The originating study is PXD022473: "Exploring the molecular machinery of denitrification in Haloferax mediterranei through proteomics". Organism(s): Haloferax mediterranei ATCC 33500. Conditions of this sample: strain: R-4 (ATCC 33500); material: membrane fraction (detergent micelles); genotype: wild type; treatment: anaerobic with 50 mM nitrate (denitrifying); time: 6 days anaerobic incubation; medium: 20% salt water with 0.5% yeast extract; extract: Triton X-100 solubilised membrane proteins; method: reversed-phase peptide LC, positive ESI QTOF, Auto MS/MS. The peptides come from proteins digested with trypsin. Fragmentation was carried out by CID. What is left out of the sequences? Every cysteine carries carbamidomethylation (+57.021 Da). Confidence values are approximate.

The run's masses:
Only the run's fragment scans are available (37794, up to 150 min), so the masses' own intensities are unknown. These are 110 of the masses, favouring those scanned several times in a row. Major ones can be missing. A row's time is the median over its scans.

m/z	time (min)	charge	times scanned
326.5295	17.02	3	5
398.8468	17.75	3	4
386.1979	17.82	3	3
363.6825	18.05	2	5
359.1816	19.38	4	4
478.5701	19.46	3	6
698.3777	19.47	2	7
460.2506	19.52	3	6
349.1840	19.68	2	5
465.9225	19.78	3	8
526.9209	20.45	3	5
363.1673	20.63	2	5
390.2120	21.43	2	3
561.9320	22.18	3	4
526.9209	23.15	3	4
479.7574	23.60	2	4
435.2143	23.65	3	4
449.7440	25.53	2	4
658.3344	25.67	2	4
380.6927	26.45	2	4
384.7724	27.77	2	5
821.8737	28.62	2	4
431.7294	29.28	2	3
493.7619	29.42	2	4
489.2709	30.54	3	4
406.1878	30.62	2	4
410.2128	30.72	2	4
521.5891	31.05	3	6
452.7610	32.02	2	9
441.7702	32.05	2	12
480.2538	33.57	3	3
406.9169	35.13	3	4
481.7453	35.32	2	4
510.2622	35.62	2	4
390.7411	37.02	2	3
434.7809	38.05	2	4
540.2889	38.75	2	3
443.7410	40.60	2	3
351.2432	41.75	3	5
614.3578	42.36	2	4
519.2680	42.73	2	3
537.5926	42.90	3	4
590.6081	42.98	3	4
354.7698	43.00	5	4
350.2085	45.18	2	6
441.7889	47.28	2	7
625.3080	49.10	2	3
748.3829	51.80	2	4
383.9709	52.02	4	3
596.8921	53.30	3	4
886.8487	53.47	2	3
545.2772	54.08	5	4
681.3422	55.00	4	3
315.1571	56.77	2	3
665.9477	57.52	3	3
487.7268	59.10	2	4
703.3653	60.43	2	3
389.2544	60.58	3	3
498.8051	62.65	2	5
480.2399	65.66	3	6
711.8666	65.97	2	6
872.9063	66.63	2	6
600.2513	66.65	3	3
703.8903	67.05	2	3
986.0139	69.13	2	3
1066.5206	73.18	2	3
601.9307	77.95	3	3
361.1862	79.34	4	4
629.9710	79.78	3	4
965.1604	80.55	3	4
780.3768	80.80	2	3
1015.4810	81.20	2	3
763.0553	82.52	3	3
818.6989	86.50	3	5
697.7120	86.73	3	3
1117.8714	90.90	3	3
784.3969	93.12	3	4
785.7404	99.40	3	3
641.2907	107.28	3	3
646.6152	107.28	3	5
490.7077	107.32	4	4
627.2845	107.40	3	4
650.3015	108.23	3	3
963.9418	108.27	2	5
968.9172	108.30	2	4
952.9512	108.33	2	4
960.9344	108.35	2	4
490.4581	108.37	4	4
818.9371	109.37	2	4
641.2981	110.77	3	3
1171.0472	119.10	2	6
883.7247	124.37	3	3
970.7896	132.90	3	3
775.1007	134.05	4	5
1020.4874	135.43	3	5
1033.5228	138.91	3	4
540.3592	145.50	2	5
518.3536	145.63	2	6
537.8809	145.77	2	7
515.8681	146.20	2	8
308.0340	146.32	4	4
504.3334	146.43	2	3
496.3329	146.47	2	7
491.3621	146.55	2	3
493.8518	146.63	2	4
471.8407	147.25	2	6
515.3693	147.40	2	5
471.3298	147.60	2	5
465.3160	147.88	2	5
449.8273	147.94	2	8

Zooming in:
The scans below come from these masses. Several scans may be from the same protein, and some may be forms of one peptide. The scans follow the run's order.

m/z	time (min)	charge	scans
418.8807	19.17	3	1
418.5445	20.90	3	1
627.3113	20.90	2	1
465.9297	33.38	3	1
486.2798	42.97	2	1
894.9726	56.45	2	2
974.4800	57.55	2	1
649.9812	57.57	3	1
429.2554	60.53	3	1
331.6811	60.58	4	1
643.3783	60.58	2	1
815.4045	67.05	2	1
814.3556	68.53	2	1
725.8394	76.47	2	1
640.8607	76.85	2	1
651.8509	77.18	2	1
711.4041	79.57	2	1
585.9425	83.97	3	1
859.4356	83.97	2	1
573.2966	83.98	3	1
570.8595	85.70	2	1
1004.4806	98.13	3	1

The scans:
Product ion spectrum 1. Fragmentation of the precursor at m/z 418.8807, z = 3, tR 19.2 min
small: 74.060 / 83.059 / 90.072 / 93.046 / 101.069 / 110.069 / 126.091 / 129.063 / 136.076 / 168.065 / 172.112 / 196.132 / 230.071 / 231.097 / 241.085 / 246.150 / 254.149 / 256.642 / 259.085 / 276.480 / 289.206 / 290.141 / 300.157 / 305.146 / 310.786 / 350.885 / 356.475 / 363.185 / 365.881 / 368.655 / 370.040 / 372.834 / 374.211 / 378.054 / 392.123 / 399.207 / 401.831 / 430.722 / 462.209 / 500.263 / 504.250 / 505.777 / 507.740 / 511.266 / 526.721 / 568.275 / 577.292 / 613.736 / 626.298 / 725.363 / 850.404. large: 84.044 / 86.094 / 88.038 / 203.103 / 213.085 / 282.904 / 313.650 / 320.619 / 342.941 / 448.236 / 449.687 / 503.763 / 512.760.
Call: TEEGLVDHGAAR, probable
Peak annotations: y(10)(2+) = 512.760, a(2) = 203.103, Imm-L/I = 86.094, y(9)(2+) = 448.236, b(2)-18 = 213.085, y(10)-18(2+) = 503.763, Imm-E-18 = 84.044, y(6)(2+) = 313.650, Imm-D = 88.038, y(7)(2+) = 363.185, b(2) = 231.097, y(7) = 725.363, int. GA-28 = 101.069, a(1) = 74.060, y(4) = 374.211, int. GA = 129.063, y(6) = 626.298, y(11)-18(2+) = 568.275, Imm-H = 110.069, y(5) = 511.266, y(11)(2+) = 577.292, y(10)-17(2+) = 504.250, y(6)-17(2+) = 305.146, y(2) = 246.150

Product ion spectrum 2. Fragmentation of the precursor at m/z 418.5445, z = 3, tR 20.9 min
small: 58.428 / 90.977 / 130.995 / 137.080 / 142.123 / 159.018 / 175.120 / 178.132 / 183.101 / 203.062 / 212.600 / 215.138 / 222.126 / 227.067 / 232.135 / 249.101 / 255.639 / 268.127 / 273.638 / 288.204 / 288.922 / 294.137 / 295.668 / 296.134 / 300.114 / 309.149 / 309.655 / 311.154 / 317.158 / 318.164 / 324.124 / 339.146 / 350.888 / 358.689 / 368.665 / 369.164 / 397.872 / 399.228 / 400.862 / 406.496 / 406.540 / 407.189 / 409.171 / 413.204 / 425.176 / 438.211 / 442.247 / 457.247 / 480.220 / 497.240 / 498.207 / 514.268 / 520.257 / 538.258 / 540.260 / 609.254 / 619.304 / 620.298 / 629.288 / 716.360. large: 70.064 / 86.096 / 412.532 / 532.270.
Call: IEHGTPSDEIR, secure
Peak annotations: Imm-P = 70.064, Imm-L/I = 86.096, y(4) = 532.270, precursor-18(3+) = 412.532, b(5) = 538.258, y(2) = 288.204, y(5) = 619.304, b(6)(2+) = 318.164, y(1) = 175.120, a(2) = 215.138, y(6)(2+) = 358.689, b(5)-18 = 520.257, b(10)(2+) = 540.260, y(6) = 716.360, y(3)-18 = 399.228, y(4)-18 = 514.268, y(9)-18(2+) = 497.240

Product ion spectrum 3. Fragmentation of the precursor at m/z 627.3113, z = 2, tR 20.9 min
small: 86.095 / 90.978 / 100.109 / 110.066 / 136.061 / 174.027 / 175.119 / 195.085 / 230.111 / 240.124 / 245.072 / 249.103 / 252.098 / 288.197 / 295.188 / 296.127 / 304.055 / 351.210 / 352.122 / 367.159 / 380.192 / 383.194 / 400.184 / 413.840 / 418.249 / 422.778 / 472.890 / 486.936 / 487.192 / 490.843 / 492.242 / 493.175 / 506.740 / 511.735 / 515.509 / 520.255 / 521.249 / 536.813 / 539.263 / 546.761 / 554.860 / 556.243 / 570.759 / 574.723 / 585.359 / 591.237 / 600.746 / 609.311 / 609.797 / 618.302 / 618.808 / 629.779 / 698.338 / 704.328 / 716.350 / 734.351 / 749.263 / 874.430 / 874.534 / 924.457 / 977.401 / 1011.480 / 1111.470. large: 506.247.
Call: IEHGTPSDEIR, secure
Peak annotations: y(9)(2+) = 506.247, b(3) = 380.192, Imm-L/I = 86.095, y(8) = 874.430, y(6) = 716.350, y(1) = 175.119, b(7)-18 = 704.328, y(9) = 1011.480, b(5)-18 = 520.255, precursor-17(2+) = 618.808, precursor-18(2+) = 618.302, y(10)(2+) = 570.759, y(6)-18 = 698.338

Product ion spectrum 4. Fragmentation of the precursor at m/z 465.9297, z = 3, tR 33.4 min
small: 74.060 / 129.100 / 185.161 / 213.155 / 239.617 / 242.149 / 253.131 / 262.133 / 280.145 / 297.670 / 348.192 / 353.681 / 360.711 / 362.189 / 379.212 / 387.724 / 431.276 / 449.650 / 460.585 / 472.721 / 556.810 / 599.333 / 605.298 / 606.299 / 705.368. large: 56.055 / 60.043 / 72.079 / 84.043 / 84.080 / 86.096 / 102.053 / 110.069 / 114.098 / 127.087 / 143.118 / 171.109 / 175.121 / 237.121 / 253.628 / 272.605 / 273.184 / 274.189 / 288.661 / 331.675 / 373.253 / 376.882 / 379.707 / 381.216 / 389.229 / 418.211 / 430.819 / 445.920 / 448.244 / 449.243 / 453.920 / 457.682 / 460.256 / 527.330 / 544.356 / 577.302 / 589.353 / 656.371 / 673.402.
Call: QLHGSVTEK(carb)VVR, probable
Peak annotations: Imm-L/I = 86.096, Imm-V = 72.079, Imm-E = 102.053, y(5)-17 = 656.371, y(4)-17 = 527.330, y(2) = 274.189, y(3) = 373.253, y(1) = 175.121, y(4) = 544.356, y(5) = 673.402, Imm-E-18 = 84.043, Imm-H = 110.069, precursor-17(3+) = 460.256, Imm-S = 60.043, b(7)-18 = 705.368, b(7)-17(2+) = 353.681, y(6)(2+) = 387.724, b(2) = 242.149, b(5)(2+) = 262.133, Imm-T = 74.060, b(6)-17 = 605.298, b(3) = 379.212, b(7)(2+) = 362.189, b(5)-18(2+) = 253.131

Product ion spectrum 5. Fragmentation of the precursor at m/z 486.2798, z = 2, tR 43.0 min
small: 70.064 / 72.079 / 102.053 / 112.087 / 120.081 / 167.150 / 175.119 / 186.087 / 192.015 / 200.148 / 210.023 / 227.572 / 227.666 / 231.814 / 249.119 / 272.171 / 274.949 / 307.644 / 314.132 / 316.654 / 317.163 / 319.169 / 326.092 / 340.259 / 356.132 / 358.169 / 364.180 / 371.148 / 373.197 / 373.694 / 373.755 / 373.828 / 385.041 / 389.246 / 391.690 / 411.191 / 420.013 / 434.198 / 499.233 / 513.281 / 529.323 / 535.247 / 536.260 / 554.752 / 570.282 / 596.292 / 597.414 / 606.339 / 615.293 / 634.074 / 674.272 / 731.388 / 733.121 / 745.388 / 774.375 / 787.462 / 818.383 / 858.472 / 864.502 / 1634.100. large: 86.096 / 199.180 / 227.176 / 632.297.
Call: ILIPTDGSR, secure
Peak annotations: b(2) = 227.176, y(6) = 632.297, Imm-L/I = 86.096, a(2) = 199.180, y(6)(2+) = 316.654, b(3) = 340.259, y(7)(2+) = 373.197, y(7) = 745.388, Imm-P = 70.064, y(3) = 319.169, y(6)-18(2+) = 307.644, y(4) = 434.198, Imm-R-17 = 112.087, y(1) = 175.119, y(8) = 858.472, y(5) = 535.247

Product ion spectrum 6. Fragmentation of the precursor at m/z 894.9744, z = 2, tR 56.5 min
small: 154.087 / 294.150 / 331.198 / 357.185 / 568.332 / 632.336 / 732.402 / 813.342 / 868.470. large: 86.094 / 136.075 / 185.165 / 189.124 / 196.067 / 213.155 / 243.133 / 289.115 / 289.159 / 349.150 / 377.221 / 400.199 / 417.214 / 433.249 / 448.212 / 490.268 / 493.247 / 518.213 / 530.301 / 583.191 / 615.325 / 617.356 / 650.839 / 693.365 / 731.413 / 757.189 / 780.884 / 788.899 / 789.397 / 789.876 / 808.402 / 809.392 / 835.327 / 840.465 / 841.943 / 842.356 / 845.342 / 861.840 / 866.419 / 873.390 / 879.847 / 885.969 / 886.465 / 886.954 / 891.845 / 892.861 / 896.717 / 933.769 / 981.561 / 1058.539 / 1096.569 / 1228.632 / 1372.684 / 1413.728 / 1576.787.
Call: no peptide assigned

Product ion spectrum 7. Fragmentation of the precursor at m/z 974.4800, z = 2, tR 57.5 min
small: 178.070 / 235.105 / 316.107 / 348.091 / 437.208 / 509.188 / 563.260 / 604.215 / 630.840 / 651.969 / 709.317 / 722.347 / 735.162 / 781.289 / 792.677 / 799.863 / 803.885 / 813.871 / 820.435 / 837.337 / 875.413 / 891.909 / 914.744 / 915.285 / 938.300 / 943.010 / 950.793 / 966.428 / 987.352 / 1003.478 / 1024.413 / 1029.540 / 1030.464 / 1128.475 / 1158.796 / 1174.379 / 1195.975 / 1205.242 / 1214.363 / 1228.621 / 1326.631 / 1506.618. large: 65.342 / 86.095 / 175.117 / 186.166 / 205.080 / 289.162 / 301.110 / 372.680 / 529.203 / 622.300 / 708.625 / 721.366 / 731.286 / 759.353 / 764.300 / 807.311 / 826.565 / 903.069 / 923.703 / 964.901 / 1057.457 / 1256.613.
Call: AYVEDNDIHAVVMGTTGR, probable
Peak annotations: y(7) = 721.366, y(1) = 175.117, y(6) = 622.300, b(7) = 807.311, b(9) = 1057.457, Imm-L/I = 86.095, y(8) = 820.435, b(12) = 1326.631, b(15)-17(2+) = 799.863, b(10) = 1128.475, b(2) = 235.105

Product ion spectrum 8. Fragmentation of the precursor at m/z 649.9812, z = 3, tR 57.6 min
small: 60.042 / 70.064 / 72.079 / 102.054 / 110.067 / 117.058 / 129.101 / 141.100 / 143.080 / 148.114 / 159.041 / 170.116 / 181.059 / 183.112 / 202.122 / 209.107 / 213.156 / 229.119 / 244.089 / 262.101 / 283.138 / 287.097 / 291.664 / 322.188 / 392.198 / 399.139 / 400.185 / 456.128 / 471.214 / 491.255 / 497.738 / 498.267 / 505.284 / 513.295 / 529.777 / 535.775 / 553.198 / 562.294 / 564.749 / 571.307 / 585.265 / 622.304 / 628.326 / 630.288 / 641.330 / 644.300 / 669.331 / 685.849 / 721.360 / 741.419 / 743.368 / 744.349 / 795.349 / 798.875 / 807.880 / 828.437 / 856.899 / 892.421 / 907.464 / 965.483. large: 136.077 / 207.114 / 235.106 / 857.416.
Same neutral mass as scan 7, in a different charge state and at about the same time. The peaks in common include that scan's b(2), y(6) and y(7).
Call: AYVEDNDIHAVVMGTTGR, secure
Peak annotations: b(2) = 235.106, a(2) = 207.114, Imm-Y = 136.077, y(16)(2+) = 857.416, y(15)(2+) = 807.880, y(14)(2+) = 743.368, y(4)-17(2+) = 209.107, Imm-V = 72.079, y(7) = 721.360, y(13)(2+) = 685.849, y(11)(2+) = 571.307, Imm-E = 102.054, precursor-17(3+) = 644.300, y(6) = 622.304, y(5) = 491.255, y(15)-18(2+) = 798.875, int. IHA = 322.188, int. VE = 229.119, b(10)(2+) = 564.749

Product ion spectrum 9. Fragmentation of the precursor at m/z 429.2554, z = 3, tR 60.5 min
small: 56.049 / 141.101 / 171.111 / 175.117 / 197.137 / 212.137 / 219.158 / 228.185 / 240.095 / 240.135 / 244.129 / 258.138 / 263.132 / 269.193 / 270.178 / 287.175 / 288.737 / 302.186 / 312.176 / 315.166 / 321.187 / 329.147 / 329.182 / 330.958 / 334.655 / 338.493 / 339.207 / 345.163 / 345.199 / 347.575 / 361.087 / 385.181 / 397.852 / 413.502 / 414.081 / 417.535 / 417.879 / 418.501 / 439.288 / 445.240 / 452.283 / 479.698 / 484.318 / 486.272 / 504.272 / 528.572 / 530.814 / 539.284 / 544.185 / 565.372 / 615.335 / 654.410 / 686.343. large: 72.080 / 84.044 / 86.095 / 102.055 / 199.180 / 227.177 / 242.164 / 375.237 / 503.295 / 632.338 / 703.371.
Call: ILLGSVAEQTVR, secure
Peak annotations: Imm-L/I = 86.095, y(4) = 503.295, Imm-V = 72.080, y(5) = 632.338, b(2) = 227.177, y(3) = 375.237, a(2) = 199.180, Imm-E = 102.055, Imm-E-18 = 84.044, y(6) = 703.371, int. QTV = 329.182, int. GSVA = 315.166, b(5) = 484.318, b(6)-18 = 565.372, y(1) = 175.117, y(8)(2+) = 445.240, int. AEQ = 329.147, y(6)-17 = 686.343, b(7) = 654.410, int. GSV = 244.129, y(4)-17 = 486.272

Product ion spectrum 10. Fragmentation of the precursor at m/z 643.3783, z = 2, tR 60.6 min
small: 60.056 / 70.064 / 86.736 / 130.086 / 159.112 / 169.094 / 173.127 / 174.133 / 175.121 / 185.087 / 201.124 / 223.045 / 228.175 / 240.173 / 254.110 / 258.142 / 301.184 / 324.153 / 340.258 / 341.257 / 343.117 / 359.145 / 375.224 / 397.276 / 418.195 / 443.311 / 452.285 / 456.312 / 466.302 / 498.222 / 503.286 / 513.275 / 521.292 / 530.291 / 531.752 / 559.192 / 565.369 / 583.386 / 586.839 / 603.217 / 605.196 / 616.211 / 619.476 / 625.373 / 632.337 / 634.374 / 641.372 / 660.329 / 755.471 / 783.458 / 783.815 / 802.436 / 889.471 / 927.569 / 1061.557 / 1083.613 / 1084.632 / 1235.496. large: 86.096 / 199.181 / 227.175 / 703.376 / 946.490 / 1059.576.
Same neutral mass as scan 9, in a different charge state and at about the same time. Shared peaks include scan 9's b(2), y(1), y(4), y(5) and y(6).
Call: ILLGSVAEQTVR, secure
Peak annotations: b(2) = 227.175, a(2) = 199.181, y(9) = 946.490, Imm-L/I = 86.096, y(10) = 1059.576, y(6) = 703.376, int. TV-28 = 173.127, y(10)(2+) = 530.291, precursor-18(2+) = 634.374, b(3) = 340.258, y(10)-18(2+) = 521.292, y(1) = 175.121, y(5) = 632.337, y(8) = 889.471, b(6) = 583.386, int. TV = 201.124, y(7) = 802.436, b(4) = 397.276, b(6)-18 = 565.369, y(4) = 503.286, int. LGS = 258.142, int. TV-28 isotope = 174.133, y(11)(2+) = 586.839, b(8) = 783.458, b(5)-18 = 466.302

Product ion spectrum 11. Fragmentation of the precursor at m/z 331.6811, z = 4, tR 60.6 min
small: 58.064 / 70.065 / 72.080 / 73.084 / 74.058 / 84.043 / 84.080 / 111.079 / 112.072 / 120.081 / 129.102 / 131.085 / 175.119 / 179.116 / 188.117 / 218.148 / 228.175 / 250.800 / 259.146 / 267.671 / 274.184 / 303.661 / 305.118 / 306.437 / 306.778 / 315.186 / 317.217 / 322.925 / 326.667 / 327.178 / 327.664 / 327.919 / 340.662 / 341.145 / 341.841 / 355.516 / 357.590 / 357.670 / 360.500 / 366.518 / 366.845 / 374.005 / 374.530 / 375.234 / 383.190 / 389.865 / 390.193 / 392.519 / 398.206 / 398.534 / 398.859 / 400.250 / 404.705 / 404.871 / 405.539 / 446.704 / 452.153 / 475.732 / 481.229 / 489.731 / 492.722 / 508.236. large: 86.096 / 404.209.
Call: no reliable match

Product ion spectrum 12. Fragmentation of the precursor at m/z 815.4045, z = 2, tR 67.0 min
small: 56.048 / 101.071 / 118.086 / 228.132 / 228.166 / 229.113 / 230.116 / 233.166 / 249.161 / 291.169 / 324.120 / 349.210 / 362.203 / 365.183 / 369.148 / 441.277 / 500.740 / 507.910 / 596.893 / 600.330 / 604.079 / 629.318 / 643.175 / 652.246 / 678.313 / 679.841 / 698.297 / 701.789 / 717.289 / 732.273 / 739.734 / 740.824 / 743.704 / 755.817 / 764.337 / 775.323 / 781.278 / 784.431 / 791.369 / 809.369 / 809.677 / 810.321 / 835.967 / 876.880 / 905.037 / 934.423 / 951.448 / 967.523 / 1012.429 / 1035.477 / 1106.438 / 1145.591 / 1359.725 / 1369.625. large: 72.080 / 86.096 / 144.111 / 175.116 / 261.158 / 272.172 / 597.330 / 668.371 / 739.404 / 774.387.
Call: FLGTEDEVAAPLDPR, probable
Peak annotations: y(2) = 272.172, y(5) = 597.330, b(2) = 261.158, Imm-V = 72.080, y(7) = 739.404, Imm-L/I = 86.096, y(6) = 668.371, y(1) = 175.116, a(2) = 233.166, y(9) = 967.523, y(13) = 1369.625

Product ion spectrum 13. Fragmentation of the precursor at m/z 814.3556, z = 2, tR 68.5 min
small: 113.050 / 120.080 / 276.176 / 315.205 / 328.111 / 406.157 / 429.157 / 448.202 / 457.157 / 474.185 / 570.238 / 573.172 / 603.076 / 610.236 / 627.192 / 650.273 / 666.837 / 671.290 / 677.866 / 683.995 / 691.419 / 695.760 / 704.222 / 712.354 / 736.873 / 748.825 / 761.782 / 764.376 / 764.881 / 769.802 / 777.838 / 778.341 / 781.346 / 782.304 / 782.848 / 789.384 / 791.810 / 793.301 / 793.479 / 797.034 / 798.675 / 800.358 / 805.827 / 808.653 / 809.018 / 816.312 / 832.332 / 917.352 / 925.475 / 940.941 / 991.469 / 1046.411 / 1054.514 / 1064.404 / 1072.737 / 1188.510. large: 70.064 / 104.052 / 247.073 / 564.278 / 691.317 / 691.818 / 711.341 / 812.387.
Call: MDPDDELTFPYER, secure
Peak annotations: y(11)(2+) isotope = 691.818, y(11)(2+) = 691.317, y(4) = 564.278, b(2) = 247.073, y(5) = 711.341, Imm-P = 70.064, Imm-M = 104.052, y(6) = 812.387, Imm-F = 120.080, b(9) = 1064.404, b(7) = 816.312, y(8) = 1054.514, int. PDDE = 457.157, int. PDDEL = 570.238, int. DPD = 328.111, precursor-17(2+) = 805.827, y(7) = 925.475, y(12)(2+) = 748.825, b(9)-18 = 1046.411, b(8) = 917.352

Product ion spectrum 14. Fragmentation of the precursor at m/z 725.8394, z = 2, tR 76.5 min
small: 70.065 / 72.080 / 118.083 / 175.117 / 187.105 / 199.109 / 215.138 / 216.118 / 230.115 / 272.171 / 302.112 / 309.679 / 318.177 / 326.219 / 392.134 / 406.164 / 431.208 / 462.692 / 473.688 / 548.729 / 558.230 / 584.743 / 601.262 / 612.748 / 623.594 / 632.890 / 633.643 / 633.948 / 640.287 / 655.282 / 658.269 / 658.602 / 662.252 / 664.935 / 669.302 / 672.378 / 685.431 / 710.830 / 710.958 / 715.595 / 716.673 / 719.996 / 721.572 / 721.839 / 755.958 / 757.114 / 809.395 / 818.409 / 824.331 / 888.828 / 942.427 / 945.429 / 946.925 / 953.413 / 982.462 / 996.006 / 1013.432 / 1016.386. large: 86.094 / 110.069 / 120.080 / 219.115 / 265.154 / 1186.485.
Call: none found

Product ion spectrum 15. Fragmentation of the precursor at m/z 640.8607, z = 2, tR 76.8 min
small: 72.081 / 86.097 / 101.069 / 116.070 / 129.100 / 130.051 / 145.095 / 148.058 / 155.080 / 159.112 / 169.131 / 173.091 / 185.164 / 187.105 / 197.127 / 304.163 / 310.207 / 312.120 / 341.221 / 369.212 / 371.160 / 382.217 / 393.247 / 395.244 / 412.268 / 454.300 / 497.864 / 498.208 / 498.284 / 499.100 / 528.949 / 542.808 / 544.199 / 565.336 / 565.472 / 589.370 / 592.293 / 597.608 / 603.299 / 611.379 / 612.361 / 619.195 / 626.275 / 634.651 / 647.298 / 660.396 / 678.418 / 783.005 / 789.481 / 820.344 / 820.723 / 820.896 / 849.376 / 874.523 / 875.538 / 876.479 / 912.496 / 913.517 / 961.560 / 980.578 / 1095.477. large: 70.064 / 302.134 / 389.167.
Call: TAPVPVITLSPGE, secure
Peak annotations: y(3) = 302.134, Imm-P = 70.064, y(4) = 389.167, b(4) = 369.212, int. PV = 197.127, b(7)-18 = 660.396, b(7) = 678.418, int. PVITLS = 611.379, b(2) = 173.091, y(6) = 603.299, b(6) = 565.336, a(2) = 145.095, b(2)-18 = 155.080, Imm-L/I = 86.097, int. PVPV = 393.247, y(1) = 148.058, y(4)-18 = 371.160, Imm-V = 72.081, b(10)-18 = 961.560, y(9) = 912.496, y(1)-18 = 130.051, b(9)-18 = 874.523

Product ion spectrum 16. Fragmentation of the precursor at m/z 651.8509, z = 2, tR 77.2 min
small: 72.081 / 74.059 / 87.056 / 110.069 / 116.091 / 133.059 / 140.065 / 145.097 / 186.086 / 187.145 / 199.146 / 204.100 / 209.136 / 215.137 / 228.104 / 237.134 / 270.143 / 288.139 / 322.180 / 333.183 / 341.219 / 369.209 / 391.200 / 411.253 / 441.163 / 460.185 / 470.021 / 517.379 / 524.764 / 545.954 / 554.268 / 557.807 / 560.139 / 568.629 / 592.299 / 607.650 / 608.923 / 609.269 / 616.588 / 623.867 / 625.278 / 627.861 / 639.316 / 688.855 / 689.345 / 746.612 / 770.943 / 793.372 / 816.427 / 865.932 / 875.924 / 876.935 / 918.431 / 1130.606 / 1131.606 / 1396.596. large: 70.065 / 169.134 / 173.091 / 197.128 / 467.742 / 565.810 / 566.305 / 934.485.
Call: none found

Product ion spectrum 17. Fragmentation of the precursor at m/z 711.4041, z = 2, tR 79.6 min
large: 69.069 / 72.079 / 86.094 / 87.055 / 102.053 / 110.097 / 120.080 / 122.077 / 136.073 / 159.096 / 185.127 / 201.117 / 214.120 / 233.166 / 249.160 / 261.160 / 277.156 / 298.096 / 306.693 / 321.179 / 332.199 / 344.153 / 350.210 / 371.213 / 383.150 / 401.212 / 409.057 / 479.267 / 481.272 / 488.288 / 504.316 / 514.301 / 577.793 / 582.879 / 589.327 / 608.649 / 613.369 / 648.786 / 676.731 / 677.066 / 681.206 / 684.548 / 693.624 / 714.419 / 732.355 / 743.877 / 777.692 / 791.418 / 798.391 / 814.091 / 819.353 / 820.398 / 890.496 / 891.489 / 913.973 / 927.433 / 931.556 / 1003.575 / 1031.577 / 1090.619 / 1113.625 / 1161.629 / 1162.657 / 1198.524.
Call: FLASLVTTTVDVR, secure
Peak annotations: Imm-V = 72.079, y(8) = 890.496, a(2) = 233.166, Imm-L/I = 86.094, y(7) = 791.418, b(2) = 261.160, b(5)-18 = 514.301, b(4)-18 = 401.212, y(4) = 488.288, Imm-F = 120.080, y(9) = 1003.575, y(10) = 1090.619, b(7)-18 = 714.419, y(11) = 1161.629, b(6)-18 = 613.369, b(3) = 332.199, y(5) = 589.327

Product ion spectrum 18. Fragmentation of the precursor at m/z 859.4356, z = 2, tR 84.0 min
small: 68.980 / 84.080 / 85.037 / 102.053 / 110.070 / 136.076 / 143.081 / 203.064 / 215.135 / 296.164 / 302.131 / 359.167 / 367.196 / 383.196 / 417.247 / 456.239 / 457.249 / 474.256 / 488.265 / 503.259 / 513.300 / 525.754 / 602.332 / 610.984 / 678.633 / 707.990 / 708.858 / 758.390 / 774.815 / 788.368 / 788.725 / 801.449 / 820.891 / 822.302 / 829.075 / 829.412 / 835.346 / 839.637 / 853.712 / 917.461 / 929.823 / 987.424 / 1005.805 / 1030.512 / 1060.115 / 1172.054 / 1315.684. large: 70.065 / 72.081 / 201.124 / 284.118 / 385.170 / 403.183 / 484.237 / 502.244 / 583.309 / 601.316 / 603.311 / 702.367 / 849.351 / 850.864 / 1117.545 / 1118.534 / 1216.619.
Call: DSVTVVSNDVVDALER, secure
Peak annotations: y(10) = 1117.545, y(11) = 1216.619, b(5)-18 = 484.237, Imm-V = 72.081, b(5) = 502.244, b(4)-18 = 385.170, int. VT = 201.124, b(4) = 403.183, y(6) = 702.367, y(5) = 603.311, b(6) = 601.316, b(6)-18 = 583.309, b(3) = 302.131, b(2) = 203.064, y(3) = 417.247, y(13)(2+) = 708.858, y(14)(2+) = 758.390, y(9) = 1030.512, y(12) = 1315.684, a(5) = 474.256, Imm-E = 102.053, y(7) = 801.449

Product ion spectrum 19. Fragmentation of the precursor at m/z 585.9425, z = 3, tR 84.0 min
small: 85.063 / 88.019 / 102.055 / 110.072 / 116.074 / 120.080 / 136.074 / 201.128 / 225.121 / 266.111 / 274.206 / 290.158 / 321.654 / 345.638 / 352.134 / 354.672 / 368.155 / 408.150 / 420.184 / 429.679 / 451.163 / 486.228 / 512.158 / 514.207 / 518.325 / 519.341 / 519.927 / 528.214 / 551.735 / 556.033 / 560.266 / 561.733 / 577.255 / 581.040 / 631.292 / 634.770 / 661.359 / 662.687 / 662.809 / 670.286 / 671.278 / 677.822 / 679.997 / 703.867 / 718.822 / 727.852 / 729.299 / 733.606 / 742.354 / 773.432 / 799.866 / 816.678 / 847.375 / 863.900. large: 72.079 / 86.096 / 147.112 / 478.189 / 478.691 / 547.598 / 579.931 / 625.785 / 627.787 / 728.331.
Call: DSVTVVSNDVVDALER + a calcium ion in place of two protons (+37.947 Da) (site open), outside chance
Peak annotations: Imm-L/I = 86.096, Imm-V = 72.079, y(15)(3+) = 547.598, y(11)(2+) = 627.787, precursor-18(3+) = 579.931, y(13)(2+) = 727.852, Imm-E = 102.055

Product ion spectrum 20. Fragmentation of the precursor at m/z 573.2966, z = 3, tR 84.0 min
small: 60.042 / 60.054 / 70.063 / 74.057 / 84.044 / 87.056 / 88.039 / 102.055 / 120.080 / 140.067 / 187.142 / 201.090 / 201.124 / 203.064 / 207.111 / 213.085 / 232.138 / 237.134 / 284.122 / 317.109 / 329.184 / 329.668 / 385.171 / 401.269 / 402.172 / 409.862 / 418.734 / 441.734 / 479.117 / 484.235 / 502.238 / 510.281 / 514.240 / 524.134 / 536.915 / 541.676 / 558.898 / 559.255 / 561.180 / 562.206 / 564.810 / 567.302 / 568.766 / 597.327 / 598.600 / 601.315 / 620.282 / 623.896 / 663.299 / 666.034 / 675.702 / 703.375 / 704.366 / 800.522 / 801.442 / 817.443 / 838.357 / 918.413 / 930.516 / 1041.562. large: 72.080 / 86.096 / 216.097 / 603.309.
The same neutral mass as scan 18, in a different charge state and at about the same time. Recurring here: scan 18's b(2), b(6), y(5) and y(7).
Call: DSVTVVSNDVVDALER, probable
Peak annotations: Imm-V = 72.080, Imm-L/I = 86.096, y(5) = 603.309, b(4)-18 = 385.171, int. SND = 317.109, a(1) = 88.039, Imm-N = 87.056, b(2) = 203.064, b(3)-18 = 284.122, b(5)-18 = 484.235, Imm-E-18 = 84.044, Imm-E = 102.055, b(6) = 601.315, y(7) = 801.442

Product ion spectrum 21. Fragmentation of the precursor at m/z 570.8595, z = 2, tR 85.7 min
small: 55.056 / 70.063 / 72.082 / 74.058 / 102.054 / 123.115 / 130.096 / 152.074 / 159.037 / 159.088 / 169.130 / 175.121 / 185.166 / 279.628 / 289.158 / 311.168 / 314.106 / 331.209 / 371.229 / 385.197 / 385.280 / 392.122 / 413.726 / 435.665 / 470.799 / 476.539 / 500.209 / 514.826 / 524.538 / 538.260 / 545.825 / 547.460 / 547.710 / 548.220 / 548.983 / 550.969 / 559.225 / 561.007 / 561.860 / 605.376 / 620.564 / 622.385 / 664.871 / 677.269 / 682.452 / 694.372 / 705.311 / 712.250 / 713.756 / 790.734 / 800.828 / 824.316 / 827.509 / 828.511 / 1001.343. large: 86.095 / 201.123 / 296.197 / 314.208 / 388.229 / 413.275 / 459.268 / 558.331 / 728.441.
Call: LSLVGLVAGGVR, secure
Peak annotations: Imm-L/I = 86.095, y(8) = 728.441, b(2) = 201.123, y(5) = 459.268, y(4) = 388.229, b(4) = 413.275, b(3)-18 = 296.197, y(6) = 558.331, b(3) = 314.208, y(3) = 331.209, y(1) = 175.121, a(4) = 385.280, Imm-V = 72.082, y(10)(2+) = 470.799, precursor-18(2+) = 561.860, b(7) = 682.452, y(9) = 827.509

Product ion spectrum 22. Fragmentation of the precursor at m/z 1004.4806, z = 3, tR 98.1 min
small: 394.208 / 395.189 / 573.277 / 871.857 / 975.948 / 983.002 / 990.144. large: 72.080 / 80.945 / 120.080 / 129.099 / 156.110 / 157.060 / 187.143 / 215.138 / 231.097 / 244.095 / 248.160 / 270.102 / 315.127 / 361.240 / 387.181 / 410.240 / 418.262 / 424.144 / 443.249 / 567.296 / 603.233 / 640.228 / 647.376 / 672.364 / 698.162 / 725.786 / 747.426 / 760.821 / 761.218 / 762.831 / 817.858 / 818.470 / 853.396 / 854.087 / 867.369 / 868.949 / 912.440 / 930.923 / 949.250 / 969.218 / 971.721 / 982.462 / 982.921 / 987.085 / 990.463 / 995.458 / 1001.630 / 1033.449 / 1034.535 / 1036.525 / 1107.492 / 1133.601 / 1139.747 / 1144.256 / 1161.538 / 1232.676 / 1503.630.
Call: SMLSGEESEQGANEAIGSVVSEATDLGITK at M+2, uncertain; alternatively SMLSGEESEQGAN(deam)EAIGSVVSEATDLGITK at M+1, outside chance; alternatively SMLSGEESEQ(deam)GANEAIGSVVSEATDLGITK at M+1, outside chance
Deamidation and a 13C precursor both add about 1 Da.
Peak annotations for the leading candidate: Imm-V = 72.080, y(11) = 1133.601, y(10) = 1034.535, y(11)(2+) = 567.296, y(2) = 248.160, y(8) = 818.470, y(3) = 361.240, y(4) = 418.262, y(12) = 1232.676, y(7) = 747.426

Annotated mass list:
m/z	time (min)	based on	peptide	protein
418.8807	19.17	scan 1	TEEGLVDHGAAR	GCN5 family acetyltransferase (I3RAB2)
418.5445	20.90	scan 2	IEHGTPSDEIR	usp
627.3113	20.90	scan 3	IEHGTPSDEIR	usp
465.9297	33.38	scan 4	QLHGSVTEK(carb)VVR	usp
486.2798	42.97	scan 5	ILIPTDGSR	usp
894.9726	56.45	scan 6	unassigned	-
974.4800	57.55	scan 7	AYVEDNDIHAVVMGTTGR	usp
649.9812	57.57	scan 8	AYVEDNDIHAVVMGTTGR	usp
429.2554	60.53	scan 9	ILLGSVAEQTVR	usp
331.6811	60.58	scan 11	unassigned	-
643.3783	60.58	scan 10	ILLGSVAEQTVR	usp
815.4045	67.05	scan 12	FLGTEDEVAAPLDPR	GCN5 family acetyltransferase (I3RAB2)
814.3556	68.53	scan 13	MDPDDELTFPYER	usp
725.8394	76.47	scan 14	unassigned	-
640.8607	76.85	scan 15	TAPVPVITLSPGE	usp
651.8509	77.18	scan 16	unassigned	-
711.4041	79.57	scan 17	FLASLVTTTVDVR	DUF8097 domain-containing protein (M0J9U5)
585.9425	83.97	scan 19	DSVTVVSNDVVDALER + a calcium ion in place of two protons (+37.947 Da) (site open) (only a guess)	usp, if the peptide is right
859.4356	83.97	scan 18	DSVTVVSNDVVDALER	usp
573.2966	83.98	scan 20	DSVTVVSNDVVDALER	usp
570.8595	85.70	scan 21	LSLVGLVAGGVR	DUF8097 domain-containing protein (M0J9U5)
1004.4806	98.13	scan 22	SMLSGEESEQGANEAIGSVVSEATDLGITK at M+2 (uncertain)	usp

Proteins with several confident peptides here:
- Scans 1 and 12: 2 peptides of GCN5 family acetyltransferase (HFX_6045, I3RAB2). These scans cover residues 108-119 and 163-177 of its 251 residues.
- Scans 2, 3, 4, 5, 7, 8, 9, 10, 13, 15, 18, 20 and 22: 9 peptides of Stress response protein (usp, I3RBA8). These scans cover residues 44-59, 117-128, 139-160, 197-226, 231-259 and 265-289 of its 289 residues. Scan 19 may belong here too.
- Scans 17 and 21: 2 peptides of DUF8097 domain-containing protein (BM92_00990, M0J9U5). These scans cover residues 42-53 and 76-88 of its 126 residues.